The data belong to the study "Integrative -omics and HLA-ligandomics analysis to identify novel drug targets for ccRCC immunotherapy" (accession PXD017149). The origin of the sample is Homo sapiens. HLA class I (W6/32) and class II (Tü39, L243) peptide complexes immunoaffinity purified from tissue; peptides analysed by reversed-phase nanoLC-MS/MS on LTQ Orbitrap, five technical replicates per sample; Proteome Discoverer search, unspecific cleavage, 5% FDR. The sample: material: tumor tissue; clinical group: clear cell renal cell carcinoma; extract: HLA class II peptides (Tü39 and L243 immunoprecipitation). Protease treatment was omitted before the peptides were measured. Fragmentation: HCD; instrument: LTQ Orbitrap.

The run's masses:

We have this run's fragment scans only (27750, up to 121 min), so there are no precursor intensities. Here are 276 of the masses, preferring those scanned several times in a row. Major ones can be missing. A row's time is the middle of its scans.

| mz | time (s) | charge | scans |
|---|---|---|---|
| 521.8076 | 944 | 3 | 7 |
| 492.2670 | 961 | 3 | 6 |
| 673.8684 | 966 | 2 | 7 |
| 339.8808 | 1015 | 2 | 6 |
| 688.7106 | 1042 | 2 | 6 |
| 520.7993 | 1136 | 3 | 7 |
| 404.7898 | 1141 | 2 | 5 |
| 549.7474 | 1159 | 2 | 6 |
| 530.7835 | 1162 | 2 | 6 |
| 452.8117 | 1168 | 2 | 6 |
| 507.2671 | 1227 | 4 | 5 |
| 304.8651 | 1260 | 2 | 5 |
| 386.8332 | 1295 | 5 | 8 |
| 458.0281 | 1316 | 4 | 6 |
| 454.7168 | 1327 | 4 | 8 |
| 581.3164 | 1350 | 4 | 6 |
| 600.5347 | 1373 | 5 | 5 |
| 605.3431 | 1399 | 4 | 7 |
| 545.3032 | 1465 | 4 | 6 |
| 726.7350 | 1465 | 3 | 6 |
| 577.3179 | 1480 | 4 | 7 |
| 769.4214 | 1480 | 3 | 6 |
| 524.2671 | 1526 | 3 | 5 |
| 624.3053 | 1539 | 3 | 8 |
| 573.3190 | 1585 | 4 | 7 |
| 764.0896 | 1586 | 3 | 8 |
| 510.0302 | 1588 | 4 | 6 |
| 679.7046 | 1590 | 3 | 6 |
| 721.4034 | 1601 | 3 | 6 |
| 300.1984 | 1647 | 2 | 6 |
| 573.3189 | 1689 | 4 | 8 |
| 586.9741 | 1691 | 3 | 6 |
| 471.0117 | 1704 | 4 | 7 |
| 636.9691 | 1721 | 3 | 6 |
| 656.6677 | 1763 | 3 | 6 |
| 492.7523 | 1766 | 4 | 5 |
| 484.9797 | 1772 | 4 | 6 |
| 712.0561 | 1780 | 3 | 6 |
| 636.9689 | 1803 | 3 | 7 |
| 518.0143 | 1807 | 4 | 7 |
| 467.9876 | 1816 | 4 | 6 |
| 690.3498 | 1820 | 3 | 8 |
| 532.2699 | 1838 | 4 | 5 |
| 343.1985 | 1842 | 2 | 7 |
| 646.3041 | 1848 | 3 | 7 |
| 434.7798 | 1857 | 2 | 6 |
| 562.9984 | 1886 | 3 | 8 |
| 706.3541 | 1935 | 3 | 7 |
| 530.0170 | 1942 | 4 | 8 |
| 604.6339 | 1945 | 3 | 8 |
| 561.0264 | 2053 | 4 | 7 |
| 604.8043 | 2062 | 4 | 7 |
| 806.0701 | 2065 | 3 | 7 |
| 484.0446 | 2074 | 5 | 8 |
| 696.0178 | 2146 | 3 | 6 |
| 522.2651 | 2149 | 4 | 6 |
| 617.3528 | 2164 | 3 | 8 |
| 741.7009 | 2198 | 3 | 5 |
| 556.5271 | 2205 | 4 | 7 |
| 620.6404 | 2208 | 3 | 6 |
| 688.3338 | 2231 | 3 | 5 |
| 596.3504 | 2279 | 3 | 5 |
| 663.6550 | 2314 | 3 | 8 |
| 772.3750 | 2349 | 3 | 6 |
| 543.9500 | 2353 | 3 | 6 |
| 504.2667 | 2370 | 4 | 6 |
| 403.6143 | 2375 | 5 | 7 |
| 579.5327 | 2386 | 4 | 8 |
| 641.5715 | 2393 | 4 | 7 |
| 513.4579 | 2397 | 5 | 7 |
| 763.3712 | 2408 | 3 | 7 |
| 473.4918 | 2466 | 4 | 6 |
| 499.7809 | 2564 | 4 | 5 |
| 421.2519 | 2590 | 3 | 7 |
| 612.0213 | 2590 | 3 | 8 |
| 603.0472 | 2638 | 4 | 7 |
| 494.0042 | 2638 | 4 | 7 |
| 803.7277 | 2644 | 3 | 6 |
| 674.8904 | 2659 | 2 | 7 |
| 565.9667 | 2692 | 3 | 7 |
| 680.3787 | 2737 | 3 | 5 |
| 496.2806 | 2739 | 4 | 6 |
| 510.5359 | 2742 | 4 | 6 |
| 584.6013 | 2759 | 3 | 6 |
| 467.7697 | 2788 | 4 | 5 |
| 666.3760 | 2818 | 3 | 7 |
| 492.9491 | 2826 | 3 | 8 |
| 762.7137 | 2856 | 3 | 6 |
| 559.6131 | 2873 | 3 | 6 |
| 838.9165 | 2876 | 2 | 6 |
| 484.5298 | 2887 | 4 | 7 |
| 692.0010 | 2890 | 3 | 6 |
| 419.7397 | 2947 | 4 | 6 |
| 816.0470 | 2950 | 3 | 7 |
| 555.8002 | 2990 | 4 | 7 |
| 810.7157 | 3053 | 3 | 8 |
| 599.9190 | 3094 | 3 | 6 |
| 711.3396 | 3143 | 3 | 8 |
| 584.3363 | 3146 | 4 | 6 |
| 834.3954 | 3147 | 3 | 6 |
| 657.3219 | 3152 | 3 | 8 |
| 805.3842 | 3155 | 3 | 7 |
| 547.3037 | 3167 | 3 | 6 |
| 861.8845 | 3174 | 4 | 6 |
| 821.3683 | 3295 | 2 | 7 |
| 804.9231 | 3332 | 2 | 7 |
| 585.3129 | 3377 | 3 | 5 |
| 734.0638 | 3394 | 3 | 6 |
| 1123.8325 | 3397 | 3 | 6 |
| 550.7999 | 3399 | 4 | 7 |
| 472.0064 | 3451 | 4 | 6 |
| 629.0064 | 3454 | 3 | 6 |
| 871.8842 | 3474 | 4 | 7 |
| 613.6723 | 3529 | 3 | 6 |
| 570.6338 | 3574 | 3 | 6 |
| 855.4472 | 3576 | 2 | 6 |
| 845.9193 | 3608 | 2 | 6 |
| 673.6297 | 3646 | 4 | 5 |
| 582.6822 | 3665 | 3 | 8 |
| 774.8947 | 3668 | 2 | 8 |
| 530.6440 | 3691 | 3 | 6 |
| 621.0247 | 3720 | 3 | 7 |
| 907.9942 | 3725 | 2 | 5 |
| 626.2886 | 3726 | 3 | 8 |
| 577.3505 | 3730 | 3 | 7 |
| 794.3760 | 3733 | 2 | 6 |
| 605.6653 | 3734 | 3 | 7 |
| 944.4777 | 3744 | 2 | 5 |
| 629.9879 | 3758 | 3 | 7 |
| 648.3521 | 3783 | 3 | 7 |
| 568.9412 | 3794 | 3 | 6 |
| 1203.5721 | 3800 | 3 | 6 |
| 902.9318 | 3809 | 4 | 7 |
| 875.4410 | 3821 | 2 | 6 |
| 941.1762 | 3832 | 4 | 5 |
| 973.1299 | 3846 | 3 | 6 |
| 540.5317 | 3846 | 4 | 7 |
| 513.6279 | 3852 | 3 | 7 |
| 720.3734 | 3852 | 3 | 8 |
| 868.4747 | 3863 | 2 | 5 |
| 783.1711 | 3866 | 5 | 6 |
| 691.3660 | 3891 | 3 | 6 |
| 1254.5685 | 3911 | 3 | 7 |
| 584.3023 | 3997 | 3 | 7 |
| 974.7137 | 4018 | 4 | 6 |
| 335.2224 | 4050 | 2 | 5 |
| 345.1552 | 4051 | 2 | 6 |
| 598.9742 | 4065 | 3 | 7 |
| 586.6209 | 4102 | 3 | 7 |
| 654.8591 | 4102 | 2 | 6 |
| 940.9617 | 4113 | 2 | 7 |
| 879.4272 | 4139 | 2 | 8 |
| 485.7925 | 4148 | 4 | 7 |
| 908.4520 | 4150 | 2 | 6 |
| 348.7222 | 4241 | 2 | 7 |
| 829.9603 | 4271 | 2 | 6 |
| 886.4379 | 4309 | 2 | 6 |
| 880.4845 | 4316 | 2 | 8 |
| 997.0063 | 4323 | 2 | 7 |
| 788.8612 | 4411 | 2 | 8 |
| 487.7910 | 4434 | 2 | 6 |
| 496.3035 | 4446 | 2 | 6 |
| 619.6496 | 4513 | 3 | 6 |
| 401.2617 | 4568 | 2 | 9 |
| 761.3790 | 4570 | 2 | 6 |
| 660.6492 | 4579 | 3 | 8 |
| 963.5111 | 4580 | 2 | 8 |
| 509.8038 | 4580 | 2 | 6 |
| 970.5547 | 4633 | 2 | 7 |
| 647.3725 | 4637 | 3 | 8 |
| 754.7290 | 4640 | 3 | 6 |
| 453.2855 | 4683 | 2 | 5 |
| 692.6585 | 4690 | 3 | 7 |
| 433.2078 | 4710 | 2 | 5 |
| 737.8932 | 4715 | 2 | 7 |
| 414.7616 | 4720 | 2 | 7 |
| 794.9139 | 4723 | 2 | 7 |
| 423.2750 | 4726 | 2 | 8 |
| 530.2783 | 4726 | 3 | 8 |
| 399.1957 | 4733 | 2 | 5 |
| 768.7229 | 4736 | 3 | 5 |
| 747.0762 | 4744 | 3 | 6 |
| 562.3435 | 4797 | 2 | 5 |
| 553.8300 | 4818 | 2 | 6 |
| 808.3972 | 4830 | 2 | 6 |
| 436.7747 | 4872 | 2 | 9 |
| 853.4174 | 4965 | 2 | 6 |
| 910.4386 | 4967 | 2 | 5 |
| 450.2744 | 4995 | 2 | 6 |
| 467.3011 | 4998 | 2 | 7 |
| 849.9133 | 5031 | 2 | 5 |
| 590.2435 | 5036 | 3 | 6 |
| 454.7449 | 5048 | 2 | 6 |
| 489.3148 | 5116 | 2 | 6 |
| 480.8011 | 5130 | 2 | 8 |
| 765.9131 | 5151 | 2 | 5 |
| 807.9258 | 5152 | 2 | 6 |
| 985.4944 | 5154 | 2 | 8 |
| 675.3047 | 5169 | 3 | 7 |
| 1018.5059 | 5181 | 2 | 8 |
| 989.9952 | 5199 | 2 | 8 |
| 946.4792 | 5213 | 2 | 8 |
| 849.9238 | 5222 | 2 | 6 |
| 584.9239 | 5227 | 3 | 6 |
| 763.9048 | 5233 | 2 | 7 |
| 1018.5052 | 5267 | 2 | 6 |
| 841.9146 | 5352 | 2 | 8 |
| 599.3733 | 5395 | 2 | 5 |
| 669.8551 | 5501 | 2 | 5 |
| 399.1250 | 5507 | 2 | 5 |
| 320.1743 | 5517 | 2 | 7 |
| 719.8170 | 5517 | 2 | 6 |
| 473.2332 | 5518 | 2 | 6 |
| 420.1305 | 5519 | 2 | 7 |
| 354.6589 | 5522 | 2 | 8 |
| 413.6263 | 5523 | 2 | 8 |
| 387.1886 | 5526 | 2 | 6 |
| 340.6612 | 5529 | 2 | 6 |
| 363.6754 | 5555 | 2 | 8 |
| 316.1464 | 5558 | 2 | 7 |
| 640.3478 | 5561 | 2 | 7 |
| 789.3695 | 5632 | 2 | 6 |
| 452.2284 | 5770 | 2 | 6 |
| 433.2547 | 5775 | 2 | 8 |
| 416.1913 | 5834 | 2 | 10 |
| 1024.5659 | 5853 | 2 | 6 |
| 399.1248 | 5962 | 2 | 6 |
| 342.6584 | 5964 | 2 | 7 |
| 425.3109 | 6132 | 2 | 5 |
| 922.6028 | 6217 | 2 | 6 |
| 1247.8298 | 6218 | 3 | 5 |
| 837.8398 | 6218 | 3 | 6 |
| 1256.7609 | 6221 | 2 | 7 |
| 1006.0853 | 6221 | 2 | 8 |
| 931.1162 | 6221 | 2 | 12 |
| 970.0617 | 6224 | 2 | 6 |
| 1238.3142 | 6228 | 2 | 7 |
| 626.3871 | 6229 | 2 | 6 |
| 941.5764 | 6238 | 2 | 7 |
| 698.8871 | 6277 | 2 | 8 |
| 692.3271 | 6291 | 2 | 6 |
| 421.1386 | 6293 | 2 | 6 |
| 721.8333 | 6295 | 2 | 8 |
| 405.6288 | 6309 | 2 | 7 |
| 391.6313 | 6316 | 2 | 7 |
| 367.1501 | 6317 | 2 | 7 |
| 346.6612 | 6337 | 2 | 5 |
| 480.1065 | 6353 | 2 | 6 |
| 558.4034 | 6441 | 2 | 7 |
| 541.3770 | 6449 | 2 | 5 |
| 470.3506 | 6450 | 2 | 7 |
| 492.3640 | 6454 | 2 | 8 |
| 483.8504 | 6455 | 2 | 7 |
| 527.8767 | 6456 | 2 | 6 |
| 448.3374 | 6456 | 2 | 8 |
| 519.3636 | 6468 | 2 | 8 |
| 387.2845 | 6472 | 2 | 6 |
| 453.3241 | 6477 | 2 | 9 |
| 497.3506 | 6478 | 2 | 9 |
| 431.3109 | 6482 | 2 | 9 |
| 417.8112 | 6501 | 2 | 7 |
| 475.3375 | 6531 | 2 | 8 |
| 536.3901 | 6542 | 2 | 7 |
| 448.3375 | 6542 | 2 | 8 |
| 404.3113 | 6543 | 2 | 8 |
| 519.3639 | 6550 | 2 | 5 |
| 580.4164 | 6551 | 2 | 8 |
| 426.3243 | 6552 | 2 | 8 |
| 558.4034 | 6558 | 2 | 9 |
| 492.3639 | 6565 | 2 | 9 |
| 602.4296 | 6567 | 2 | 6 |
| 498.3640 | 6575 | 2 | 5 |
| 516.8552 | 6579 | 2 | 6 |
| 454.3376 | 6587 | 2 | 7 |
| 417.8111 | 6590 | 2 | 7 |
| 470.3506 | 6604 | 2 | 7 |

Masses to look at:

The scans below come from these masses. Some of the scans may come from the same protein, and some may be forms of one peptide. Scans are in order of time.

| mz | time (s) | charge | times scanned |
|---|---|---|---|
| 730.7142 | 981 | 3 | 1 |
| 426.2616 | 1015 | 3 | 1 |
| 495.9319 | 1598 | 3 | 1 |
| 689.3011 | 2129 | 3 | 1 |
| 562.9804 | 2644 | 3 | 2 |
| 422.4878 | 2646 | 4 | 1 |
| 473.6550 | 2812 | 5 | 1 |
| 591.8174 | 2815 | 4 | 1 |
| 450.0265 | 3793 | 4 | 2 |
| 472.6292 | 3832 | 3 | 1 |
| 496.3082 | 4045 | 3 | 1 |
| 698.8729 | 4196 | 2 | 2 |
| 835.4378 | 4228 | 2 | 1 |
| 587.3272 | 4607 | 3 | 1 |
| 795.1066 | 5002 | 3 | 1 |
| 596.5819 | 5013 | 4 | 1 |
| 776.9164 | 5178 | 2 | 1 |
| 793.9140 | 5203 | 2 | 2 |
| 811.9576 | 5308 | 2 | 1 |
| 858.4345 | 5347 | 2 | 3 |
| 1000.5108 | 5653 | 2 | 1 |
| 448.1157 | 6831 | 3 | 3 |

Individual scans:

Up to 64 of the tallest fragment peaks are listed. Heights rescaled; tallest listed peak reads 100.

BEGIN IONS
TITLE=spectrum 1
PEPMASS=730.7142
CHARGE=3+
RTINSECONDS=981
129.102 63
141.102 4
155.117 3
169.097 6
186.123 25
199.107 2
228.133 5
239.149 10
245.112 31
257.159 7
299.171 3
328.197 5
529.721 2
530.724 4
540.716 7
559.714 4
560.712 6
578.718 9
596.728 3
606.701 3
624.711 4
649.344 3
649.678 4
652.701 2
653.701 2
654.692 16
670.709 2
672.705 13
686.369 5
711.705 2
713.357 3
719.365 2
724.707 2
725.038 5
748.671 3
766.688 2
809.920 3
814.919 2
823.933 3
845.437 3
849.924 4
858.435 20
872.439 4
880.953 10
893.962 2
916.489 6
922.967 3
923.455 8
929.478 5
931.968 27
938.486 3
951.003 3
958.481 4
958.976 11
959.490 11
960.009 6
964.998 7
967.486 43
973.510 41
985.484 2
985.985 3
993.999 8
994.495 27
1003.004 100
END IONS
Rank 1: GKAAFSQEKSRRVKEENPE
Chance of being right: 90%
Protein: STE20/SPS1-related proline-alanine-rich protein kinase (STK39, Q9UEW8)
Assignments:
- y2, 245.11
- y11++, 686.37
- y13++, 814.92
- y14++, 858.44
- y15++, 931.97
- y16++, 967.49
- y17++, 1003.00
- y18+++, 711.71
- b2, 186.12
- b3, 257.16
- b4, 328.20
- b16++, 916.49
- b17++, 973.51
- y14-NH3++, 849.92
- y15-H2O++, 922.97
- y15-NH3++, 923.46
- y16-H2O++, 958.48
- y16-NH3++, 958.98
- y17-H2O++, 994.00
- y17-NH3++, 994.50
- b2-NH3, 169.10
- b3-H2O, 239.15
- b9-H2O, 929.48
- b17-NH3++, 965.00
- precursor-H2O+++, 724.71
- precursor-NH3+++, 725.04

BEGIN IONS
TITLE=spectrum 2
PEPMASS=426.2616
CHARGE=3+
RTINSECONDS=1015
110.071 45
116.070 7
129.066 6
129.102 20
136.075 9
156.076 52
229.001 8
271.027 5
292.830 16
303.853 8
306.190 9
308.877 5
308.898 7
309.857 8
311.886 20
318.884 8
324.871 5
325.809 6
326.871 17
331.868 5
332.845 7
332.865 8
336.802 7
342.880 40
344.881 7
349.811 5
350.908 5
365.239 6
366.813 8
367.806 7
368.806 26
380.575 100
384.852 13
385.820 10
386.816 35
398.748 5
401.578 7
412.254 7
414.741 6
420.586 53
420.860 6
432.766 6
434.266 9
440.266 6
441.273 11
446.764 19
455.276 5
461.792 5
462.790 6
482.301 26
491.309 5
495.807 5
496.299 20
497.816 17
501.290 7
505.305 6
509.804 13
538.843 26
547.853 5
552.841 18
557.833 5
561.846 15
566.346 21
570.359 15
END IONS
Rank 1: GAIRGRAARVIH
Chance of being right: 90%
Protein: Catenin alpha-1 (CTNNA1, P35221) (or a close relative)
Assignments:
- y1, 156.08
- y8++, 440.27
- b2, 129.07
- b5, 455.28
- b6++, 306.19
- y9-NH3++, 509.80
- y10-NH3++, 566.35
- b9-NH3++, 446.76
- b10-H2O++, 495.81
- b10-NH3++, 496.30
- b11-NH3++, 552.84
- precursor-NH3+++, 420.59
- imm H, 110.07

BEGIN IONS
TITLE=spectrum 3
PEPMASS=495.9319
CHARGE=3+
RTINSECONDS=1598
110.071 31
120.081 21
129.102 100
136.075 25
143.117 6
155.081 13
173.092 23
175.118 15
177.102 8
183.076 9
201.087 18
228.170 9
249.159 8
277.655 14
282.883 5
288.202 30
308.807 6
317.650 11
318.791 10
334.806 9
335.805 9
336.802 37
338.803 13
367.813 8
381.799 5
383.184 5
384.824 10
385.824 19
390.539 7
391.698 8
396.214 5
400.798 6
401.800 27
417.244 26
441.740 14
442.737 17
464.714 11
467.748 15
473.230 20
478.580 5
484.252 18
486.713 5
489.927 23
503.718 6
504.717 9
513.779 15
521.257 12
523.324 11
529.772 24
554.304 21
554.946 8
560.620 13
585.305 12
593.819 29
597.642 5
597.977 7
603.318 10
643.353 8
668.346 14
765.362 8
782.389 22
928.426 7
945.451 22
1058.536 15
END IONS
Rank 1: EAVKLYNNHEIR
Chance of being right: 99%
Protein: Heterogeneous nuclear ribonucleoprotein Q (SYNCRIP, O60506)
Assignments:
- y1, 175.12
- y2, 288.20
- y3, 417.24
- y4, 554.30
- y4++, 277.66
- y5, 668.35
- y6, 782.39
- y6++, 391.70
- y7, 945.45
- y7++, 473.23
- y8, 1058.54
- y8++, 529.77
- y9++, 593.82
- y9+++, 396.21
- y10++, 643.35
- b2, 201.09
- y6-NH3, 765.36
- y6-NH3++, 383.18
- y7-NH3, 928.43
- y7-NH3++, 464.71
- y8-NH3++, 521.26
- y9-NH3++, 585.31
- b2-H2O, 183.08
- b5-H2O, 523.32
- a2, 173.09
- precursor-H2O+++, 489.93
- internal VK, 228.17
- imm H, 110.07
- imm Y, 136.08

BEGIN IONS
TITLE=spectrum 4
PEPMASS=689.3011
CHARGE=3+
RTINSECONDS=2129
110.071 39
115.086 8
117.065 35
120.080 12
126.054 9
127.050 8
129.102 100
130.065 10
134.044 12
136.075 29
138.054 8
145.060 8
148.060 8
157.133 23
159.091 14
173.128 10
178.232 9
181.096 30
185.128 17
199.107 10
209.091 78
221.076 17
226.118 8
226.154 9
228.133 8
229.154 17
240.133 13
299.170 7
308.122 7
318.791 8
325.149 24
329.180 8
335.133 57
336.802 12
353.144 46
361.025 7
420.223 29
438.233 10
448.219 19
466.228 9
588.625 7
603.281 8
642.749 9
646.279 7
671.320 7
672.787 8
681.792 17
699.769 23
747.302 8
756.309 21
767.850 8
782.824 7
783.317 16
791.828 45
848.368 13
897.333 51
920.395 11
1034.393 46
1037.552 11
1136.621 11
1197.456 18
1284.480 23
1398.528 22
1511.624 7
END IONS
Rank 1: EPGSIALNSYHSRNCSESD
Chance of being right: 99%
Protein: Interferon gamma receptor 1 (IFNGR1, P15260)
Assignments:
- y1, 134.04
- y2, 221.08
- y8, 897.33
- y9, 1034.39
- y10, 1197.46
- y11, 1284.48
- y11++, 642.75
- y12, 1398.53
- y12++, 699.77
- y13, 1511.62
- y13++, 756.31
- y14++, 791.83
- y15++, 848.37
- y17++, 920.40
- y13-H2O++, 747.30
- y14-H2O++, 782.82
- y14-NH3++, 783.32
- b2-H2O, 209.09
- b4-H2O, 353.14
- b5-H2O, 466.23
- a2, 199.11
- internal GS-CO, 117.07
- internal GS-H2O, 127.05
- internal GS, 145.06
- internal IA-CO, 157.13
- internal IA, 185.13
- internal LN, 228.13
- internal ALN, 299.17
- internal GSIA, 329.18
- imm H, 110.07
- imm Y, 136.08

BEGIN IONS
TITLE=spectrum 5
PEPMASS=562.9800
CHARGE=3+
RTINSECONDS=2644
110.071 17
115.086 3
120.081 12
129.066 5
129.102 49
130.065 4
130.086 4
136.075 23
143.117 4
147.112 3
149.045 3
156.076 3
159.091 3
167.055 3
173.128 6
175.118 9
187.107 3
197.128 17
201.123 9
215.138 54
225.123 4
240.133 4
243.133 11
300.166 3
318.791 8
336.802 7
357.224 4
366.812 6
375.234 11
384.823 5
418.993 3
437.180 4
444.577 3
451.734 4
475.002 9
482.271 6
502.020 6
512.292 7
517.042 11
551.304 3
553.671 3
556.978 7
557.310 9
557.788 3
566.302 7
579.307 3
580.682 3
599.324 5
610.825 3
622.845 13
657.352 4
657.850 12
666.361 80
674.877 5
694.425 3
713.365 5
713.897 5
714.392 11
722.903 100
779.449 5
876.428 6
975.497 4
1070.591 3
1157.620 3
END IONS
Rank 1: EIISIRVYNSHSLR
Chance of being right: 99%
Protein: Myoferlin (MYOF, Q9NZM1)
Assignments:
- y1, 175.12
- y3, 375.23
- y4, 512.29
- y5, 599.32
- y5++, 300.17
- y6, 713.37
- y7, 876.43
- y8, 975.50
- y9++, 566.30
- y10++, 622.85
- y11++, 666.36
- y11+++, 444.58
- y12++, 722.90
- y12+++, 482.27
- y13++, 779.45
- b2, 243.13
- y3-H2O, 357.22
- y9-NH3++, 557.79
- y11-H2O++, 657.35
- y11-NH3++, 657.85
- y12-H2O++, 713.90
- y12-NH3++, 714.39
- b2-H2O, 225.12
- b6-H2O, 694.43
- b9-H2O, 1070.59
- b10-H2O, 1157.62
- a2, 215.14
- precursor-H2O+++, 556.98
- internal IS-CO, 173.13
- internal IS, 201.12
- imm H, 110.07
- imm Y, 136.08
- precursor-H2O+++ isotope, 557.31

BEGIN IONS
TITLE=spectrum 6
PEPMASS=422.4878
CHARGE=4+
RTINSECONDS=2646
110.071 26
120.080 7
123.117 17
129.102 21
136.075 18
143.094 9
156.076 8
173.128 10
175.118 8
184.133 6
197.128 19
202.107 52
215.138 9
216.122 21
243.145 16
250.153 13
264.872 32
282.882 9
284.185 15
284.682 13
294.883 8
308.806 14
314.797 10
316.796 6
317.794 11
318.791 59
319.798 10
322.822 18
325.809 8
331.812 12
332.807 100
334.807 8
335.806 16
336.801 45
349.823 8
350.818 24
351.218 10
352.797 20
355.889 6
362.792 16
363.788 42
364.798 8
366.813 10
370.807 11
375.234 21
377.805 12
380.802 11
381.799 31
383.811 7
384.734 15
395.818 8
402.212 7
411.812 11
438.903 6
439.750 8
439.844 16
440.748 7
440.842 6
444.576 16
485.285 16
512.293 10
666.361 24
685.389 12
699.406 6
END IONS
Same neutral mass as scan 5, at another charge and at about the same time. The peaks in common include that scan's y1, y3, y4, y11++ and y11+++.
Rank 1: EIISIRVYNSHSLR
Chance of being right: 90%
Protein: Myoferlin (MYOF, Q9NZM1)
Assignments:
- y1, 175.12
- y3, 375.23
- y4, 512.29
- y11++, 666.36
- y11+++, 444.58
- a2, 215.14
- imm H, 110.07
- imm Y, 136.08

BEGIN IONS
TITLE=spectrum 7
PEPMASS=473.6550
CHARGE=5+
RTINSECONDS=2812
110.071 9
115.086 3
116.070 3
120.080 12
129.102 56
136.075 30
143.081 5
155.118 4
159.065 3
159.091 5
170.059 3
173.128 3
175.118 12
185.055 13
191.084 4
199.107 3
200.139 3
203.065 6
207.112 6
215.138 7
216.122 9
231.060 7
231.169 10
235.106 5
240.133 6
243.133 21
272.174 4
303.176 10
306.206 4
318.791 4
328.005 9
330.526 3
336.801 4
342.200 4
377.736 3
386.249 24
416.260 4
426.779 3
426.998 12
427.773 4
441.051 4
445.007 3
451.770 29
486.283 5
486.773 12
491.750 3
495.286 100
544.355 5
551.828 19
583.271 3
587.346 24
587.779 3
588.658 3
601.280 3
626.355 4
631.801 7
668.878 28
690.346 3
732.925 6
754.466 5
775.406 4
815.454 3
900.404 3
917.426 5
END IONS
Rank 1: DDEKLNNAKYAISMARKIGAR
Chance of being right: 99%
Protein: Plastin-2 (LCP1, P13796)
Assignments:
- y1, 175.12
- y3, 303.18
- y4, 416.26
- y5, 544.36
- y7++, 386.25
- y8++, 451.77
- y9++, 495.29
- y9+++, 330.53
- y10++, 551.83
- y11++, 587.35
- y12++, 668.88
- y13++, 732.93
- y16+++, 588.66
- y17+++, 626.36
- b2, 231.06
- b5, 601.28
- b8, 900.40
- b11++, 631.80
- y7-NH3, 754.47
- y7-NH3++, 377.74
- y9-H2O++, 486.28
- y9-NH3++, 486.77
- b5-H2O, 583.27
- a2, 203.07
- internal AK, 200.14
- internal YA-CO, 207.11
- internal YA, 235.11
- imm Y, 136.08

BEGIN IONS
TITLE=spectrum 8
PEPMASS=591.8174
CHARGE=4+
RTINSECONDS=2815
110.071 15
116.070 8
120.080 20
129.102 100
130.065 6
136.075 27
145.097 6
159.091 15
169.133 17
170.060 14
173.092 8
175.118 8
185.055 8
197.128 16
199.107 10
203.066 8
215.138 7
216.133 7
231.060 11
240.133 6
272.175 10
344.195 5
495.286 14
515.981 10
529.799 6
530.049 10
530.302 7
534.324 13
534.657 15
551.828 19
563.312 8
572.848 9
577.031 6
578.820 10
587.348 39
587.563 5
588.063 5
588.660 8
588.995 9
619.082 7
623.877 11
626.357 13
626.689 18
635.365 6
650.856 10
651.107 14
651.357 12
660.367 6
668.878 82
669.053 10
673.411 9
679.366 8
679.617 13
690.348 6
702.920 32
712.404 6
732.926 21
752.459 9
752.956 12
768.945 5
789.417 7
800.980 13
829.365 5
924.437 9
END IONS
The same neutral mass as scan 7, at another charge and at about the same time. Recurring here: scan 7's y1, y9++, y10++, y11++, y12++, y13++, y16+++ and y17+++.
Rank 1: DDEKLNNAKYAISMARKIGAR
Chance of being right: 99%
Protein: Plastin-2 (LCP1, P13796)
Assignments:
- y1, 175.12
- y9++, 495.29
- y10++, 551.83
- y11++, 587.35
- y12++, 668.88
- y13++, 732.93
- y16+++, 588.66
- y17+++, 626.36
- y18+++, 669.05
- b2, 231.06
- b7, 829.37
- y12-NH3++, 660.37
- a2, 203.07
- precursor-NH3++++, 587.56
- imm Y, 136.08
- y16+++ isotope, 589.00
- y17+++ isotope, 626.69

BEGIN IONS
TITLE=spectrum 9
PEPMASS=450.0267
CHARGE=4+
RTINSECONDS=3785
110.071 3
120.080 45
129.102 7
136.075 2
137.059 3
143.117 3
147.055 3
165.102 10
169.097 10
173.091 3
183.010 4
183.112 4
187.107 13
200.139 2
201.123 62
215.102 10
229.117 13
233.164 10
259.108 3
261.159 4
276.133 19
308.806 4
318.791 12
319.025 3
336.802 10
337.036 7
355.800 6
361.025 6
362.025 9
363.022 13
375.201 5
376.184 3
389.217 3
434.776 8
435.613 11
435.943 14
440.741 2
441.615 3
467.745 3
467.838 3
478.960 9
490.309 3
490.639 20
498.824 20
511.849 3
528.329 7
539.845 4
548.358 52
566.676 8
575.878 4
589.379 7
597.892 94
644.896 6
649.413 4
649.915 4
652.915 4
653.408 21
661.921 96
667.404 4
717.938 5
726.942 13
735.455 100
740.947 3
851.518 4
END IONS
Rank 1: VDIFQVVKALRKARPG
Chance of being right: 99%
Protein: Receptor-type tyrosine-protein phosphatase C (PTPRC, P08575)
Assignments:
- y2, 173.09
- y3++, 165.10
- y5, 528.33
- y8++, 434.78
- y9++, 498.82
- y10++, 548.36
- y11++, 597.89
- y12++, 661.92
- y12+++, 441.62
- y13++, 735.46
- y13+++, 490.64
- y15+++, 566.68
- b2, 215.10
- y6-NH3, 667.40
- y8-NH3, 851.52
- y10-NH3++, 539.85
- y11-NH3++, 589.38
- y12-NH3++, 653.41
- y13-NH3++, 726.94
- a2, 187.11
- internal KA, 200.14
- internal DI-CO, 201.12
- internal DI, 229.12
- internal IF-CO, 233.16
- internal IF, 261.16
- internal FQ, 276.13
- internal FQV, 375.20
- internal DIF, 376.18
- internal IFQ, 389.22
- imm F, 120.08

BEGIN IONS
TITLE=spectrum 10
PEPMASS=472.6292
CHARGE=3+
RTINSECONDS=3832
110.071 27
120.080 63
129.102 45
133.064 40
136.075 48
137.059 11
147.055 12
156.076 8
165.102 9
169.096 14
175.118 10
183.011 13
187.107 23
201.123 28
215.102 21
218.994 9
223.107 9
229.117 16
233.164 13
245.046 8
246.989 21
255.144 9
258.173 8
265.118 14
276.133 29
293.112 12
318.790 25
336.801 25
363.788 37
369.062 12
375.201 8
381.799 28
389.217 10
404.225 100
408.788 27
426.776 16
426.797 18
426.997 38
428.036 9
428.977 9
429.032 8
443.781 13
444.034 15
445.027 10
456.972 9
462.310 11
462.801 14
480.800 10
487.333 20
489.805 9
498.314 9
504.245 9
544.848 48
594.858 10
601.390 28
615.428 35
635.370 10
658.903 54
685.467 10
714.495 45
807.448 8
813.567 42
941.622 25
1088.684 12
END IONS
Rank 1: VDIFQVVKALRK
Chance of being right: 99%
Protein: Receptor-type tyrosine-protein phosphatase C (PTPRC, P08575)
Assignments:
- y4, 487.33
- y5, 615.43
- y6, 714.50
- y7, 813.57
- y8, 941.62
- y9, 1088.68
- y9++, 544.85
- y10++, 601.39
- y11++, 658.90
- b2, 215.10
- y1-H2O, 129.10
- y8-NH3++, 462.80
- a2, 187.11
- internal FQV, 375.20
- internal IFQ, 389.22
- internal DIFQ, 504.25
- imm F, 120.08

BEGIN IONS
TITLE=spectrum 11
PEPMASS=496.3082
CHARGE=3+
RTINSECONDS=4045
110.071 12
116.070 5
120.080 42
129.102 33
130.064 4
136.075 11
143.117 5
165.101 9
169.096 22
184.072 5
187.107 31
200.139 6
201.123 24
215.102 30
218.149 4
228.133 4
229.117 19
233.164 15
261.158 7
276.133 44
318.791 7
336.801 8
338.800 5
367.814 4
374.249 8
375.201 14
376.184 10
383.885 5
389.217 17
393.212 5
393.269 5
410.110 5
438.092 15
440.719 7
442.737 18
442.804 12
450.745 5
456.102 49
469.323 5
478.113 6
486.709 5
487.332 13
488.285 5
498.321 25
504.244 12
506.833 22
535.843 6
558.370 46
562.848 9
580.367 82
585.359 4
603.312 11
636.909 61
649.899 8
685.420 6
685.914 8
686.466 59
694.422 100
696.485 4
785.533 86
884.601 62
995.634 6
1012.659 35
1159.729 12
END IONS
Against scan 10, this peptide measures about 71.04 Da heavier. Shared peaks include scan 10's b2. Shifted by that mass: that scan's y4 to 558.37 (y5 here), y5 to 686.47 (y6 here), y6 to 785.53 (y7 here), y7 to 884.60 (y8 here), y8 to 1012.66 (y9 here).
Rank 1: VDIFQVVKALRKA
Chance of being right: 99%
Protein: Receptor-type tyrosine-protein phosphatase C (PTPRC, P08575)
Assignments:
- y2, 218.15
- y3, 374.25
- y4, 487.33
- y5, 558.37
- y6, 686.47
- y7, 785.53
- y7++, 393.27
- y8, 884.60
- y8++, 442.80
- y9, 1012.66
- y9++, 506.83
- y10, 1159.73
- y10++, 580.37
- y11++, 636.91
- y12++, 694.42
- b2, 215.10
- b5, 603.31
- y2-H2O, 200.14
- y2-NH3, 201.12
- y4-H2O, 469.32
- y9-NH3, 995.63
- y9-NH3++, 498.32
- y12-H2O++, 685.42
- y12-NH3++, 685.91
- a2, 187.11
- internal QV, 228.13
- internal DI, 229.12
- internal IF-CO, 233.16
- internal IF, 261.16
- internal FQ, 276.13
- internal FQV, 375.20
- internal DIF, 376.18
- internal IFQ, 389.22
- internal IFQV, 488.29
- internal DIFQ, 504.24
- imm F, 120.08

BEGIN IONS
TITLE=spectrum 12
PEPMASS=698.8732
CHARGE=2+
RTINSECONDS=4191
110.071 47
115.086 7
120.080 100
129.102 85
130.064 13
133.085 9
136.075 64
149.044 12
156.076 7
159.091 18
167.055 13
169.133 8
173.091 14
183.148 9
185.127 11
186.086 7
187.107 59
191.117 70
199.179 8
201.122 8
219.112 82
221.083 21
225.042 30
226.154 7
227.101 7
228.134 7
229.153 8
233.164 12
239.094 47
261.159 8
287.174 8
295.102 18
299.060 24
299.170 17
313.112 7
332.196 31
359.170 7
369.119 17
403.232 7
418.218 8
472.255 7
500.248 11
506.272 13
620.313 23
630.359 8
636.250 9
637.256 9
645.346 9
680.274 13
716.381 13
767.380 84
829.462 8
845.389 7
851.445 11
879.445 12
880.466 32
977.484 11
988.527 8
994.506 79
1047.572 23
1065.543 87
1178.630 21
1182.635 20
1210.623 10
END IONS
Rank 1: AFIANLFNRYPA
Chance of being right: 99%
Protein: Plastin-2 (LCP1, P13796)
Assignments:
- y2, 187.11
- y4, 506.27
- y5, 620.31
- y6, 767.38
- y7, 880.47
- y8, 994.51
- y9, 1065.54
- y10, 1178.63
- b2, 219.11
- b3, 332.20
- b4, 403.23
- b6, 630.36
- b9, 1047.57
- b10, 1210.62
- y8-NH3, 977.48
- b5-NH3, 500.25
- b11-H2O++, 645.35
- a2, 191.12
- a10, 1182.64
- internal IA, 185.13
- internal AN, 186.09
- internal NL, 228.13
- internal FI-CO, 233.16
- internal FI, 261.16
- internal IAN, 299.17
- internal FNR, 418.22
- imm F, 120.08
- imm Y, 136.08

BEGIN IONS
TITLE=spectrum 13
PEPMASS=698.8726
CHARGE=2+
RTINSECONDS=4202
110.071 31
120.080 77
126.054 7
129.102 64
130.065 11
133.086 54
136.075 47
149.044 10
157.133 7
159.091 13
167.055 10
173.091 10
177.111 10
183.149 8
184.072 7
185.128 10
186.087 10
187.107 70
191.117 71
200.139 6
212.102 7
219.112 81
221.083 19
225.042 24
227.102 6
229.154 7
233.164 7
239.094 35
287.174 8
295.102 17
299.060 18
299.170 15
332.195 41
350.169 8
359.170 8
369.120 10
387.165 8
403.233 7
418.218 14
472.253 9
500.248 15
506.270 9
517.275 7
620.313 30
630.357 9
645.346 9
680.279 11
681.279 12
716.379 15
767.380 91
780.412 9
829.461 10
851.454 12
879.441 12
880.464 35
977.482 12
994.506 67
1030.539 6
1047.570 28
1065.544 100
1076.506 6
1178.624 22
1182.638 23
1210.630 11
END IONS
Same precursor as scan 12 and at about the same time. Recurring here: that scan's y2, y4, y5, y6, y7, y8, y9 and y10.
Rank 1: AFIANLFNRYPA
Chance of being right: 99%
Protein: Plastin-2 (LCP1, P13796)
Assignments:
- y2, 187.11
- y3, 350.17
- y4, 506.27
- y5, 620.31
- y6, 767.38
- y7, 880.46
- y8, 994.51
- y9, 1065.54
- y10, 1178.62
- b2, 219.11
- b3, 332.20
- b4, 403.23
- b5, 517.28
- b6, 630.36
- b9, 1047.57
- b10, 1210.63
- y8-NH3, 977.48
- b5-NH3, 500.25
- b9-NH3, 1030.54
- b11-H2O++, 645.35
- a2, 191.12
- a10, 1182.64
- internal IA-CO, 157.13
- internal IA, 185.13
- internal AN, 186.09
- internal IAN, 299.17
- internal FNR, 418.22
- imm F, 120.08
- imm Y, 136.08

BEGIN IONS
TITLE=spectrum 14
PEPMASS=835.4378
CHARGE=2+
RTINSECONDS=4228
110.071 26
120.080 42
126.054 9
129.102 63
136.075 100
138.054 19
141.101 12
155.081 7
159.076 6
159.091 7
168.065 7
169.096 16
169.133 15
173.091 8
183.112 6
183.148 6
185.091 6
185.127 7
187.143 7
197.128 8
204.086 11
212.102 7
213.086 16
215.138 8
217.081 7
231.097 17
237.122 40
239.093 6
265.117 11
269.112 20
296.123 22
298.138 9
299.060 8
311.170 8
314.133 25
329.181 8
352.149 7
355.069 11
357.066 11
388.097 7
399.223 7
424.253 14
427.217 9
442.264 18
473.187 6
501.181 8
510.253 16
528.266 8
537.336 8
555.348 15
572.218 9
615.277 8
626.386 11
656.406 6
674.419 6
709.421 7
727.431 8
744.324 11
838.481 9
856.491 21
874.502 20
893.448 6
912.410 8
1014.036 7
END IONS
Rank 1: EAKLIATFPDTLTYS
Chance of being right: 99%
Protein: Integrin alpha-6 (ITGA6, P23229)
Assignments:
- y2, 269.11
- b3, 329.18
- b4, 442.26
- b5, 555.35
- b6, 626.39
- b7, 727.43
- b8, 874.50
- y3-H2O, 352.15
- b3-H2O, 311.17
- b4-H2O, 424.25
- b5-H2O, 537.34
- b7-H2O, 709.42
- b8-H2O, 856.49
- a2, 173.09
- internal PDT-H2O, 296.12
- internal PDT, 314.13
- internal PDTL, 427.22
- internal PDTLT, 528.27
- imm F, 120.08
- imm Y, 136.08

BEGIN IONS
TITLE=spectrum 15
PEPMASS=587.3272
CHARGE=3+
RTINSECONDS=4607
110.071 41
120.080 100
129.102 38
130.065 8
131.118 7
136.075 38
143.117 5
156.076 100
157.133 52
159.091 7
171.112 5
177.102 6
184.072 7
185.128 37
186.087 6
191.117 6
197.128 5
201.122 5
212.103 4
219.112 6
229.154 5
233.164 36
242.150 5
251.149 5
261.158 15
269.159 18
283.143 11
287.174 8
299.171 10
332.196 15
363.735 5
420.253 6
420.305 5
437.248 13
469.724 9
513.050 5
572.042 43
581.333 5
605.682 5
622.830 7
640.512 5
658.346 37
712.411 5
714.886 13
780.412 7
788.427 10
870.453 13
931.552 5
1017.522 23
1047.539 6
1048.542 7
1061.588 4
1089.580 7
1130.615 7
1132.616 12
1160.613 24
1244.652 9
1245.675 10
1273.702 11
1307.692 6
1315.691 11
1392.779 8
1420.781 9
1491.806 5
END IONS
Rank 1: LAFIANLFNRYPALH
Chance of being right: 99%
Protein: Plastin-2 (LCP1, P13796)
Assignments:
- y1, 156.08
- y2, 269.16
- y4, 437.25
- y7, 870.45
- y8, 1017.52
- y9, 1130.62
- y10, 1244.65
- y10++, 622.83
- y11, 1315.69
- y11++, 658.35
- y12++, 714.89
- y13++, 788.43
- b2, 185.13
- b3, 332.20
- b12, 1420.78
- b13, 1491.81
- y2-H2O, 251.15
- a2, 157.13
- a12, 1392.78
- internal AN, 186.09
- internal AF-CO, 191.12
- internal AF, 219.11
- internal FI-CO, 233.16
- internal FI, 261.16
- internal IAN, 299.17
- imm H, 110.07
- imm F, 120.08
- imm Y, 136.08

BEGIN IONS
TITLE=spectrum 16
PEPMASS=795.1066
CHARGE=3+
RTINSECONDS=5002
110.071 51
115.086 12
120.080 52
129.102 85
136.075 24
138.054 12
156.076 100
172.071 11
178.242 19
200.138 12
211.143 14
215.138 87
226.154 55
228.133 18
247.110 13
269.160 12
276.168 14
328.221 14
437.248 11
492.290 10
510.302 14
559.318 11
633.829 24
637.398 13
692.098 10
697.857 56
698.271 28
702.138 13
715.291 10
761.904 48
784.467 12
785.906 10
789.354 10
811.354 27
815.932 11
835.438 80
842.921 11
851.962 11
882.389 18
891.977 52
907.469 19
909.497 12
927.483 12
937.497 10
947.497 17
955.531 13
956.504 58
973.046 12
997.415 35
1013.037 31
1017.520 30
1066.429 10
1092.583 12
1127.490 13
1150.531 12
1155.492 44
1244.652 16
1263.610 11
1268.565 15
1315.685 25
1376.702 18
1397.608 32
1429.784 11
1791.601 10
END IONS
Relative to scan 15, this peptide measures about 623.34 Da heavier. Shared peaks include that scan's y1, y2, y4, y8, y10 and y11. Shifted by that mass: scan 15's b3 to 955.53 (b9 here).
Rank 1: GNPKLNLAFIANLFNRYPALH
Chance of being right: 90%
Protein: Plastin-2 (LCP1, P13796)
Assignments:
- y1, 156.08
- y2, 269.16
- y4, 437.25
- y8, 1017.52
- y10, 1244.65
- y11, 1315.69
- y16++, 937.50
- b2, 172.07
- b5, 510.30
- b9, 955.53
- b5-H2O, 492.29
- internal PKLNLA, 637.40
- imm H, 110.07
- imm F, 120.08
- imm Y, 136.08
Probably mixed in: GNKLAMQEFMILPV (2+, m/z 795.92): y2 215.14, y3 328.22, b10 1150.53, b11 1263.61, b12 1376.70

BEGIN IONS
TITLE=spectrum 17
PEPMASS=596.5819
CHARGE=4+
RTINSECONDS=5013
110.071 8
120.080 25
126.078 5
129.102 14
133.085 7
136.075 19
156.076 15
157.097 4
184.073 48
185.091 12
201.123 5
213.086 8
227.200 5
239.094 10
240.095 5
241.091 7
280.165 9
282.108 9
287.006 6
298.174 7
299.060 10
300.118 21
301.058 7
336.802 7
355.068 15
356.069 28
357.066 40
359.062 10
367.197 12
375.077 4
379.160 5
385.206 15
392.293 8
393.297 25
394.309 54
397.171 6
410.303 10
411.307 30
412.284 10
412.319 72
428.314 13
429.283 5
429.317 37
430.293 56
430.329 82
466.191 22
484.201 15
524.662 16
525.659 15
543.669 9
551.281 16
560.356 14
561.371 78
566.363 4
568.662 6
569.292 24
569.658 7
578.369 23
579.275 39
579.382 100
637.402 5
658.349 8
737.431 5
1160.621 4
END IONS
Rank 1: GNPKLNLAFIANLFNRYPALH
Chance of being right: 60%
Protein: Plastin-2 (LCP1, P13796), if the peptide is right
Assignments:
- y1, 156.08
- y11++, 658.35
- b7, 737.43
- imm H, 110.07
- imm F, 120.08
- imm Y, 136.08

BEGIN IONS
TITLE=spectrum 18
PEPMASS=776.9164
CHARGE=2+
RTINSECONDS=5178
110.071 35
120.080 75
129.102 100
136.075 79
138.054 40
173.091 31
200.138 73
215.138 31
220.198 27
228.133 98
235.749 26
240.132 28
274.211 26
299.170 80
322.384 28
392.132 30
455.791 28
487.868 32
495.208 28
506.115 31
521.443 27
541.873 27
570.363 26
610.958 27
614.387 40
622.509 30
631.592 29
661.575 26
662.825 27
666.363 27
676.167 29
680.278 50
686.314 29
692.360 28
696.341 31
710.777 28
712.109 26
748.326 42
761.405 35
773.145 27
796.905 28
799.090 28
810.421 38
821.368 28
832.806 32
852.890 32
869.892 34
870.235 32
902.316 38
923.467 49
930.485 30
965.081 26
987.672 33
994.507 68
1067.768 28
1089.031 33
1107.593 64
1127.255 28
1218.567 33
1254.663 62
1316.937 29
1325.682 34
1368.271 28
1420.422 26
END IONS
Rank 1: NLAFIANLFNRYP
Chance of being right: 99%
Protein: Plastin-2 (LCP1, P13796)
Assignments:
- y5, 696.34
- y7, 923.47
- y8, 994.51
- y9, 1107.59
- y10, 1254.66
- y11, 1325.68
- b2, 228.13
- b3, 299.17
- a2, 200.14
- imm F, 120.08
- imm Y, 136.08

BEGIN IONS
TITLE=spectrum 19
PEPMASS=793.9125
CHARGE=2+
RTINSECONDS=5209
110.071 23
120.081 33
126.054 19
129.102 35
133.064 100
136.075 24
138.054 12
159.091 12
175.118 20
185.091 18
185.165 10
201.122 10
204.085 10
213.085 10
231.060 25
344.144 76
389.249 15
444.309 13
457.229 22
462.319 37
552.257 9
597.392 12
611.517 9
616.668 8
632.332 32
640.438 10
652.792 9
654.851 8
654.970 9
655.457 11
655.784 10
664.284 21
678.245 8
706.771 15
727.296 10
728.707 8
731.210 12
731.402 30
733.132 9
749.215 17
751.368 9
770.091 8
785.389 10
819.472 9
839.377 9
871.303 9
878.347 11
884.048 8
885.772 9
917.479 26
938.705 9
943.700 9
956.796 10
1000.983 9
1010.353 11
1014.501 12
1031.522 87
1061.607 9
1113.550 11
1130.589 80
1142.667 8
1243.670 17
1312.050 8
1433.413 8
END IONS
Rank 1: DDIIVNWVNETLR
Chance of being right: 99%
Protein: Plastin-2 (LCP1, P13796)
Assignments:
- y1, 175.12
- y3, 389.25
- y5, 632.33
- y6, 731.40
- y7, 917.48
- y8, 1031.52
- y9, 1130.59
- y10, 1243.67
- b2, 231.06
- b3, 344.14
- b4, 457.23
- y8-NH3, 1014.50
- precursor-NH3++, 785.39
- imm W, 159.09

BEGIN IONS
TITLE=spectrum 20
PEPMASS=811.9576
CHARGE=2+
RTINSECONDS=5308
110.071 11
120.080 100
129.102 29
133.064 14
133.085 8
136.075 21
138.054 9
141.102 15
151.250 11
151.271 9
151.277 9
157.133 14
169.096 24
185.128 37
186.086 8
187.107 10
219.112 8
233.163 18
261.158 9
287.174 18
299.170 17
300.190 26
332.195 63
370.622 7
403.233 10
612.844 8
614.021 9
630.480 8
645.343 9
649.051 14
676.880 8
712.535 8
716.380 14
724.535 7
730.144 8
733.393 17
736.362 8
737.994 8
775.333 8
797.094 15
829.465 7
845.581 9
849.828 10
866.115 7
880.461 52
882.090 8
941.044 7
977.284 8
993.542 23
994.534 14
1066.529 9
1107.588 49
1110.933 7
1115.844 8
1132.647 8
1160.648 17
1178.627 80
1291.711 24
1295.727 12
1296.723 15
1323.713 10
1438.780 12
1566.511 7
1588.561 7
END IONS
Against scan 15, the neutral mass is about 137.06 Da lighter. Shared peaks include scan 15's b2 and b3. Shifted by that mass: scan 15's y4 to 300.19 (y3 here), y7 to 733.39 (y6 here), y8 to 880.46 (y7 here), y9 to 993.54 (y8 here), y10 to 1107.59 (y9 here).
Rank 1: LAFIANLFNRYPAL
Chance of being right: 99%
Protein: Plastin-2 (LCP1, P13796)
Assignments:
- y3, 300.19
- y6, 733.39
- y7, 880.46
- y8, 993.54
- y9, 1107.59
- y10, 1178.63
- y11, 1291.71
- y12, 1438.78
- b2, 185.13
- b3, 332.20
- b10, 1160.65
- b11, 1323.71
- a2, 157.13
- a11, 1295.73
- internal PA-CO, 141.10
- internal PA, 169.10
- internal AN, 186.09
- internal AF, 219.11
- internal FI-CO, 233.16
- internal FI, 261.16
- internal IAN, 299.17
- internal AFIA, 403.23
- imm F, 120.08
- imm Y, 136.08
- a11 isotope, 1296.72

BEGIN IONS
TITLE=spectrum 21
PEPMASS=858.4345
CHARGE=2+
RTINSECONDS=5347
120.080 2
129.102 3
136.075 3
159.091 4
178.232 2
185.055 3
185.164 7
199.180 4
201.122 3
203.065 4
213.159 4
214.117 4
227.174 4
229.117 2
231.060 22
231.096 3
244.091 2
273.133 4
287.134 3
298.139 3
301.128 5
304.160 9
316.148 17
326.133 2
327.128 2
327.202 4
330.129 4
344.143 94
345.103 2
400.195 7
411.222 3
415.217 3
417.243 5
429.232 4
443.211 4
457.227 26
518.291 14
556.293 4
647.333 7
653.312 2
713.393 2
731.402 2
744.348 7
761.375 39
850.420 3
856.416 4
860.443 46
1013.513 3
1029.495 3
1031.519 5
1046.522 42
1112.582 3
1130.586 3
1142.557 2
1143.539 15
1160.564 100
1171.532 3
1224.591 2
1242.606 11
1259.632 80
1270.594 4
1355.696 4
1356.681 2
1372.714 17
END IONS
Against scan 19, this peptide measures about 129.04 Da heavier. Recurring here: scan 19's b2, b3 and b4. Shifted by that mass: scan 19's y1 to 304.16 (y2 here), y3 to 518.29 (y4 here), y5 to 761.38 (y6 here), y6 to 860.44 (y7 here), y7 to 1046.52 (y8 here).
Rank 1: DDIIVNWVNETLRE
Chance of being right: 99%
Protein: Plastin-2 (LCP1, P13796)
Assignments:
- y2, 304.16
- y3, 417.24
- y4, 518.29
- y5, 647.33
- y6, 761.38
- y7, 860.44
- y8, 1046.52
- y9, 1160.56
- y10, 1259.63
- y11, 1372.71
- b2, 231.06
- b3, 344.14
- b4, 457.23
- b5, 556.29
- b7, 856.42
- y2-NH3, 287.13
- y6-NH3, 744.35
- y8-NH3, 1029.50
- y9-H2O, 1142.56
- y9-NH3, 1143.54
- y10-NH3, 1242.61
- y11-NH3, 1355.70
- b3-H2O, 326.13
- b6-NH3, 653.31
- a2, 203.07
- a3, 316.15
- a4, 429.23
- internal IV-CO, 185.16
- internal II-CO, 199.18
- internal DI-CO, 201.12
- internal IV, 213.16
- internal VN, 214.12
- internal II, 227.17
- internal DI, 229.12
- internal ET, 231.10
- internal NE, 244.09
- internal NW-CO, 273.13
- internal NW, 301.13
- internal IVN, 327.20
- internal VNW, 400.20
- imm W, 159.09

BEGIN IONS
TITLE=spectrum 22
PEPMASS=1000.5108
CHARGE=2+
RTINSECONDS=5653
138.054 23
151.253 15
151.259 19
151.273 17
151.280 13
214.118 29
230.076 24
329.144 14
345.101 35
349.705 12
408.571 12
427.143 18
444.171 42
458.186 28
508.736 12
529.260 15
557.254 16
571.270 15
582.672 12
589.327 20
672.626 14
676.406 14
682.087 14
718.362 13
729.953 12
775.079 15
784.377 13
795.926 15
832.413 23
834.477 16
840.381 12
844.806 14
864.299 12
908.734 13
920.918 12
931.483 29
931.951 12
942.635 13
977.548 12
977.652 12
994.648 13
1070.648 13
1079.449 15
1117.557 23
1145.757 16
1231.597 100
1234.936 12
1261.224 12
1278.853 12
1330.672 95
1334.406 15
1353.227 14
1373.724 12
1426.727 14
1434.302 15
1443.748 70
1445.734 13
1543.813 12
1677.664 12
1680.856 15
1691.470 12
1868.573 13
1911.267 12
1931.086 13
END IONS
Rank 1: VNDDIIVNWVNETLREA
Chance of being right: 99%
Protein: Plastin-2 (LCP1, P13796)
Assignments:
- y5, 589.33
- y7, 832.41
- y8, 931.48
- y9, 1117.56
- y10, 1231.60
- y11, 1330.67
- y12, 1443.75
- b2, 214.12
- b3, 329.14
- b4, 444.17
- b5, 557.25
- y12-NH3, 1426.73
- b4-NH3, 427.14
- a5, 529.26
- internal ND, 230.08
- internal NDD, 345.10
- internal NDDI, 458.19

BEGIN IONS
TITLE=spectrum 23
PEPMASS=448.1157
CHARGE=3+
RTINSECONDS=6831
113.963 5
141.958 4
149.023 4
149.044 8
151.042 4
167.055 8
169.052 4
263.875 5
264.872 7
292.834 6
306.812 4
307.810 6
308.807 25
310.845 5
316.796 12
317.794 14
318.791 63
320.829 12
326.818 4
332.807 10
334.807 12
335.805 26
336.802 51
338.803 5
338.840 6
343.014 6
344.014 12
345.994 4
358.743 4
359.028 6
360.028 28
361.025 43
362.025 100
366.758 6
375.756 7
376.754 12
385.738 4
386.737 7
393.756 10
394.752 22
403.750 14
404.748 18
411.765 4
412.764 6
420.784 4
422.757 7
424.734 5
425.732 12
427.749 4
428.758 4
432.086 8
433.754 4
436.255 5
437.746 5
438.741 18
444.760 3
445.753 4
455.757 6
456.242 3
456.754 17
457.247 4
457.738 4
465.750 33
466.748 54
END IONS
Rank 1: not identified

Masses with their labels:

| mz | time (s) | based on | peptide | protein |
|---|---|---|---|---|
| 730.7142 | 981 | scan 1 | GKAAFSQEKSRRVKEENPE | STK39 |
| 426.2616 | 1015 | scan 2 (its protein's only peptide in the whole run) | GAIRGRAARVIH | CTNNA1 (or a close relative) (rests on one peptide) |
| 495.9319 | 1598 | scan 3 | EAVKLYNNHEIR | SYNCRIP |
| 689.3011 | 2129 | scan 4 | EPGSIALNSYHSRNCSESD | IFNGR1 |
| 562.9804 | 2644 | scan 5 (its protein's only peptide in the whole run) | EIISIRVYNSHSLR | MYOF (rests on one peptide) |
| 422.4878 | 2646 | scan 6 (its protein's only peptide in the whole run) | EIISIRVYNSHSLR | MYOF (rests on one peptide) |
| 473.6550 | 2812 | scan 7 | DDEKLNNAKYAISMARKIGAR | LCP1 |
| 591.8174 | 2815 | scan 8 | DDEKLNNAKYAISMARKIGAR | LCP1 |
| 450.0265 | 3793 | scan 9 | VDIFQVVKALRKARPG | PTPRC |
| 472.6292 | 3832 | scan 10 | VDIFQVVKALRK | PTPRC |
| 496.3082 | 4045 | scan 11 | VDIFQVVKALRKA | PTPRC |
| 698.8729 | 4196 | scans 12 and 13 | AFIANLFNRYPA | LCP1 |
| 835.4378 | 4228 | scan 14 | EAKLIATFPDTLTYS | ITGA6 |
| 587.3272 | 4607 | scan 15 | LAFIANLFNRYPALH | LCP1 |
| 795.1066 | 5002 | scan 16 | GNPKLNLAFIANLFNRYPALH | LCP1 |
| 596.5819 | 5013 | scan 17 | GNPKLNLAFIANLFNRYPALH (uncertain) | LCP1, if the peptide is right |
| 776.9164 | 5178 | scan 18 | NLAFIANLFNRYP | LCP1 |
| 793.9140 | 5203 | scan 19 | DDIIVNWVNETLR | LCP1 |
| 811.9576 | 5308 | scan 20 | LAFIANLFNRYPAL | LCP1 |
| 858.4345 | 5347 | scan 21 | DDIIVNWVNETLRE | LCP1 |
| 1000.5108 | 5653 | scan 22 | VNDDIIVNWVNETLREA | LCP1 |
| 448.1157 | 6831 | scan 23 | unknown | - |

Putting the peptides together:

- Scans 7, 8, 12, 13, 15, 16, 18, 19, 20, 21 and 22: 9 peptides of Plastin-2 (LCP1, P13796). These scans cover residues 358-378, 516-532 and 576-596 of its 627 residues. Scan 17 may belong here too.
- Scans 9, 10 and 11: 3 peptides of Receptor-type tyrosine-protein phosphatase C (PTPRC, P08575). These scans cover residues 1195-1210 of its 1306 residues.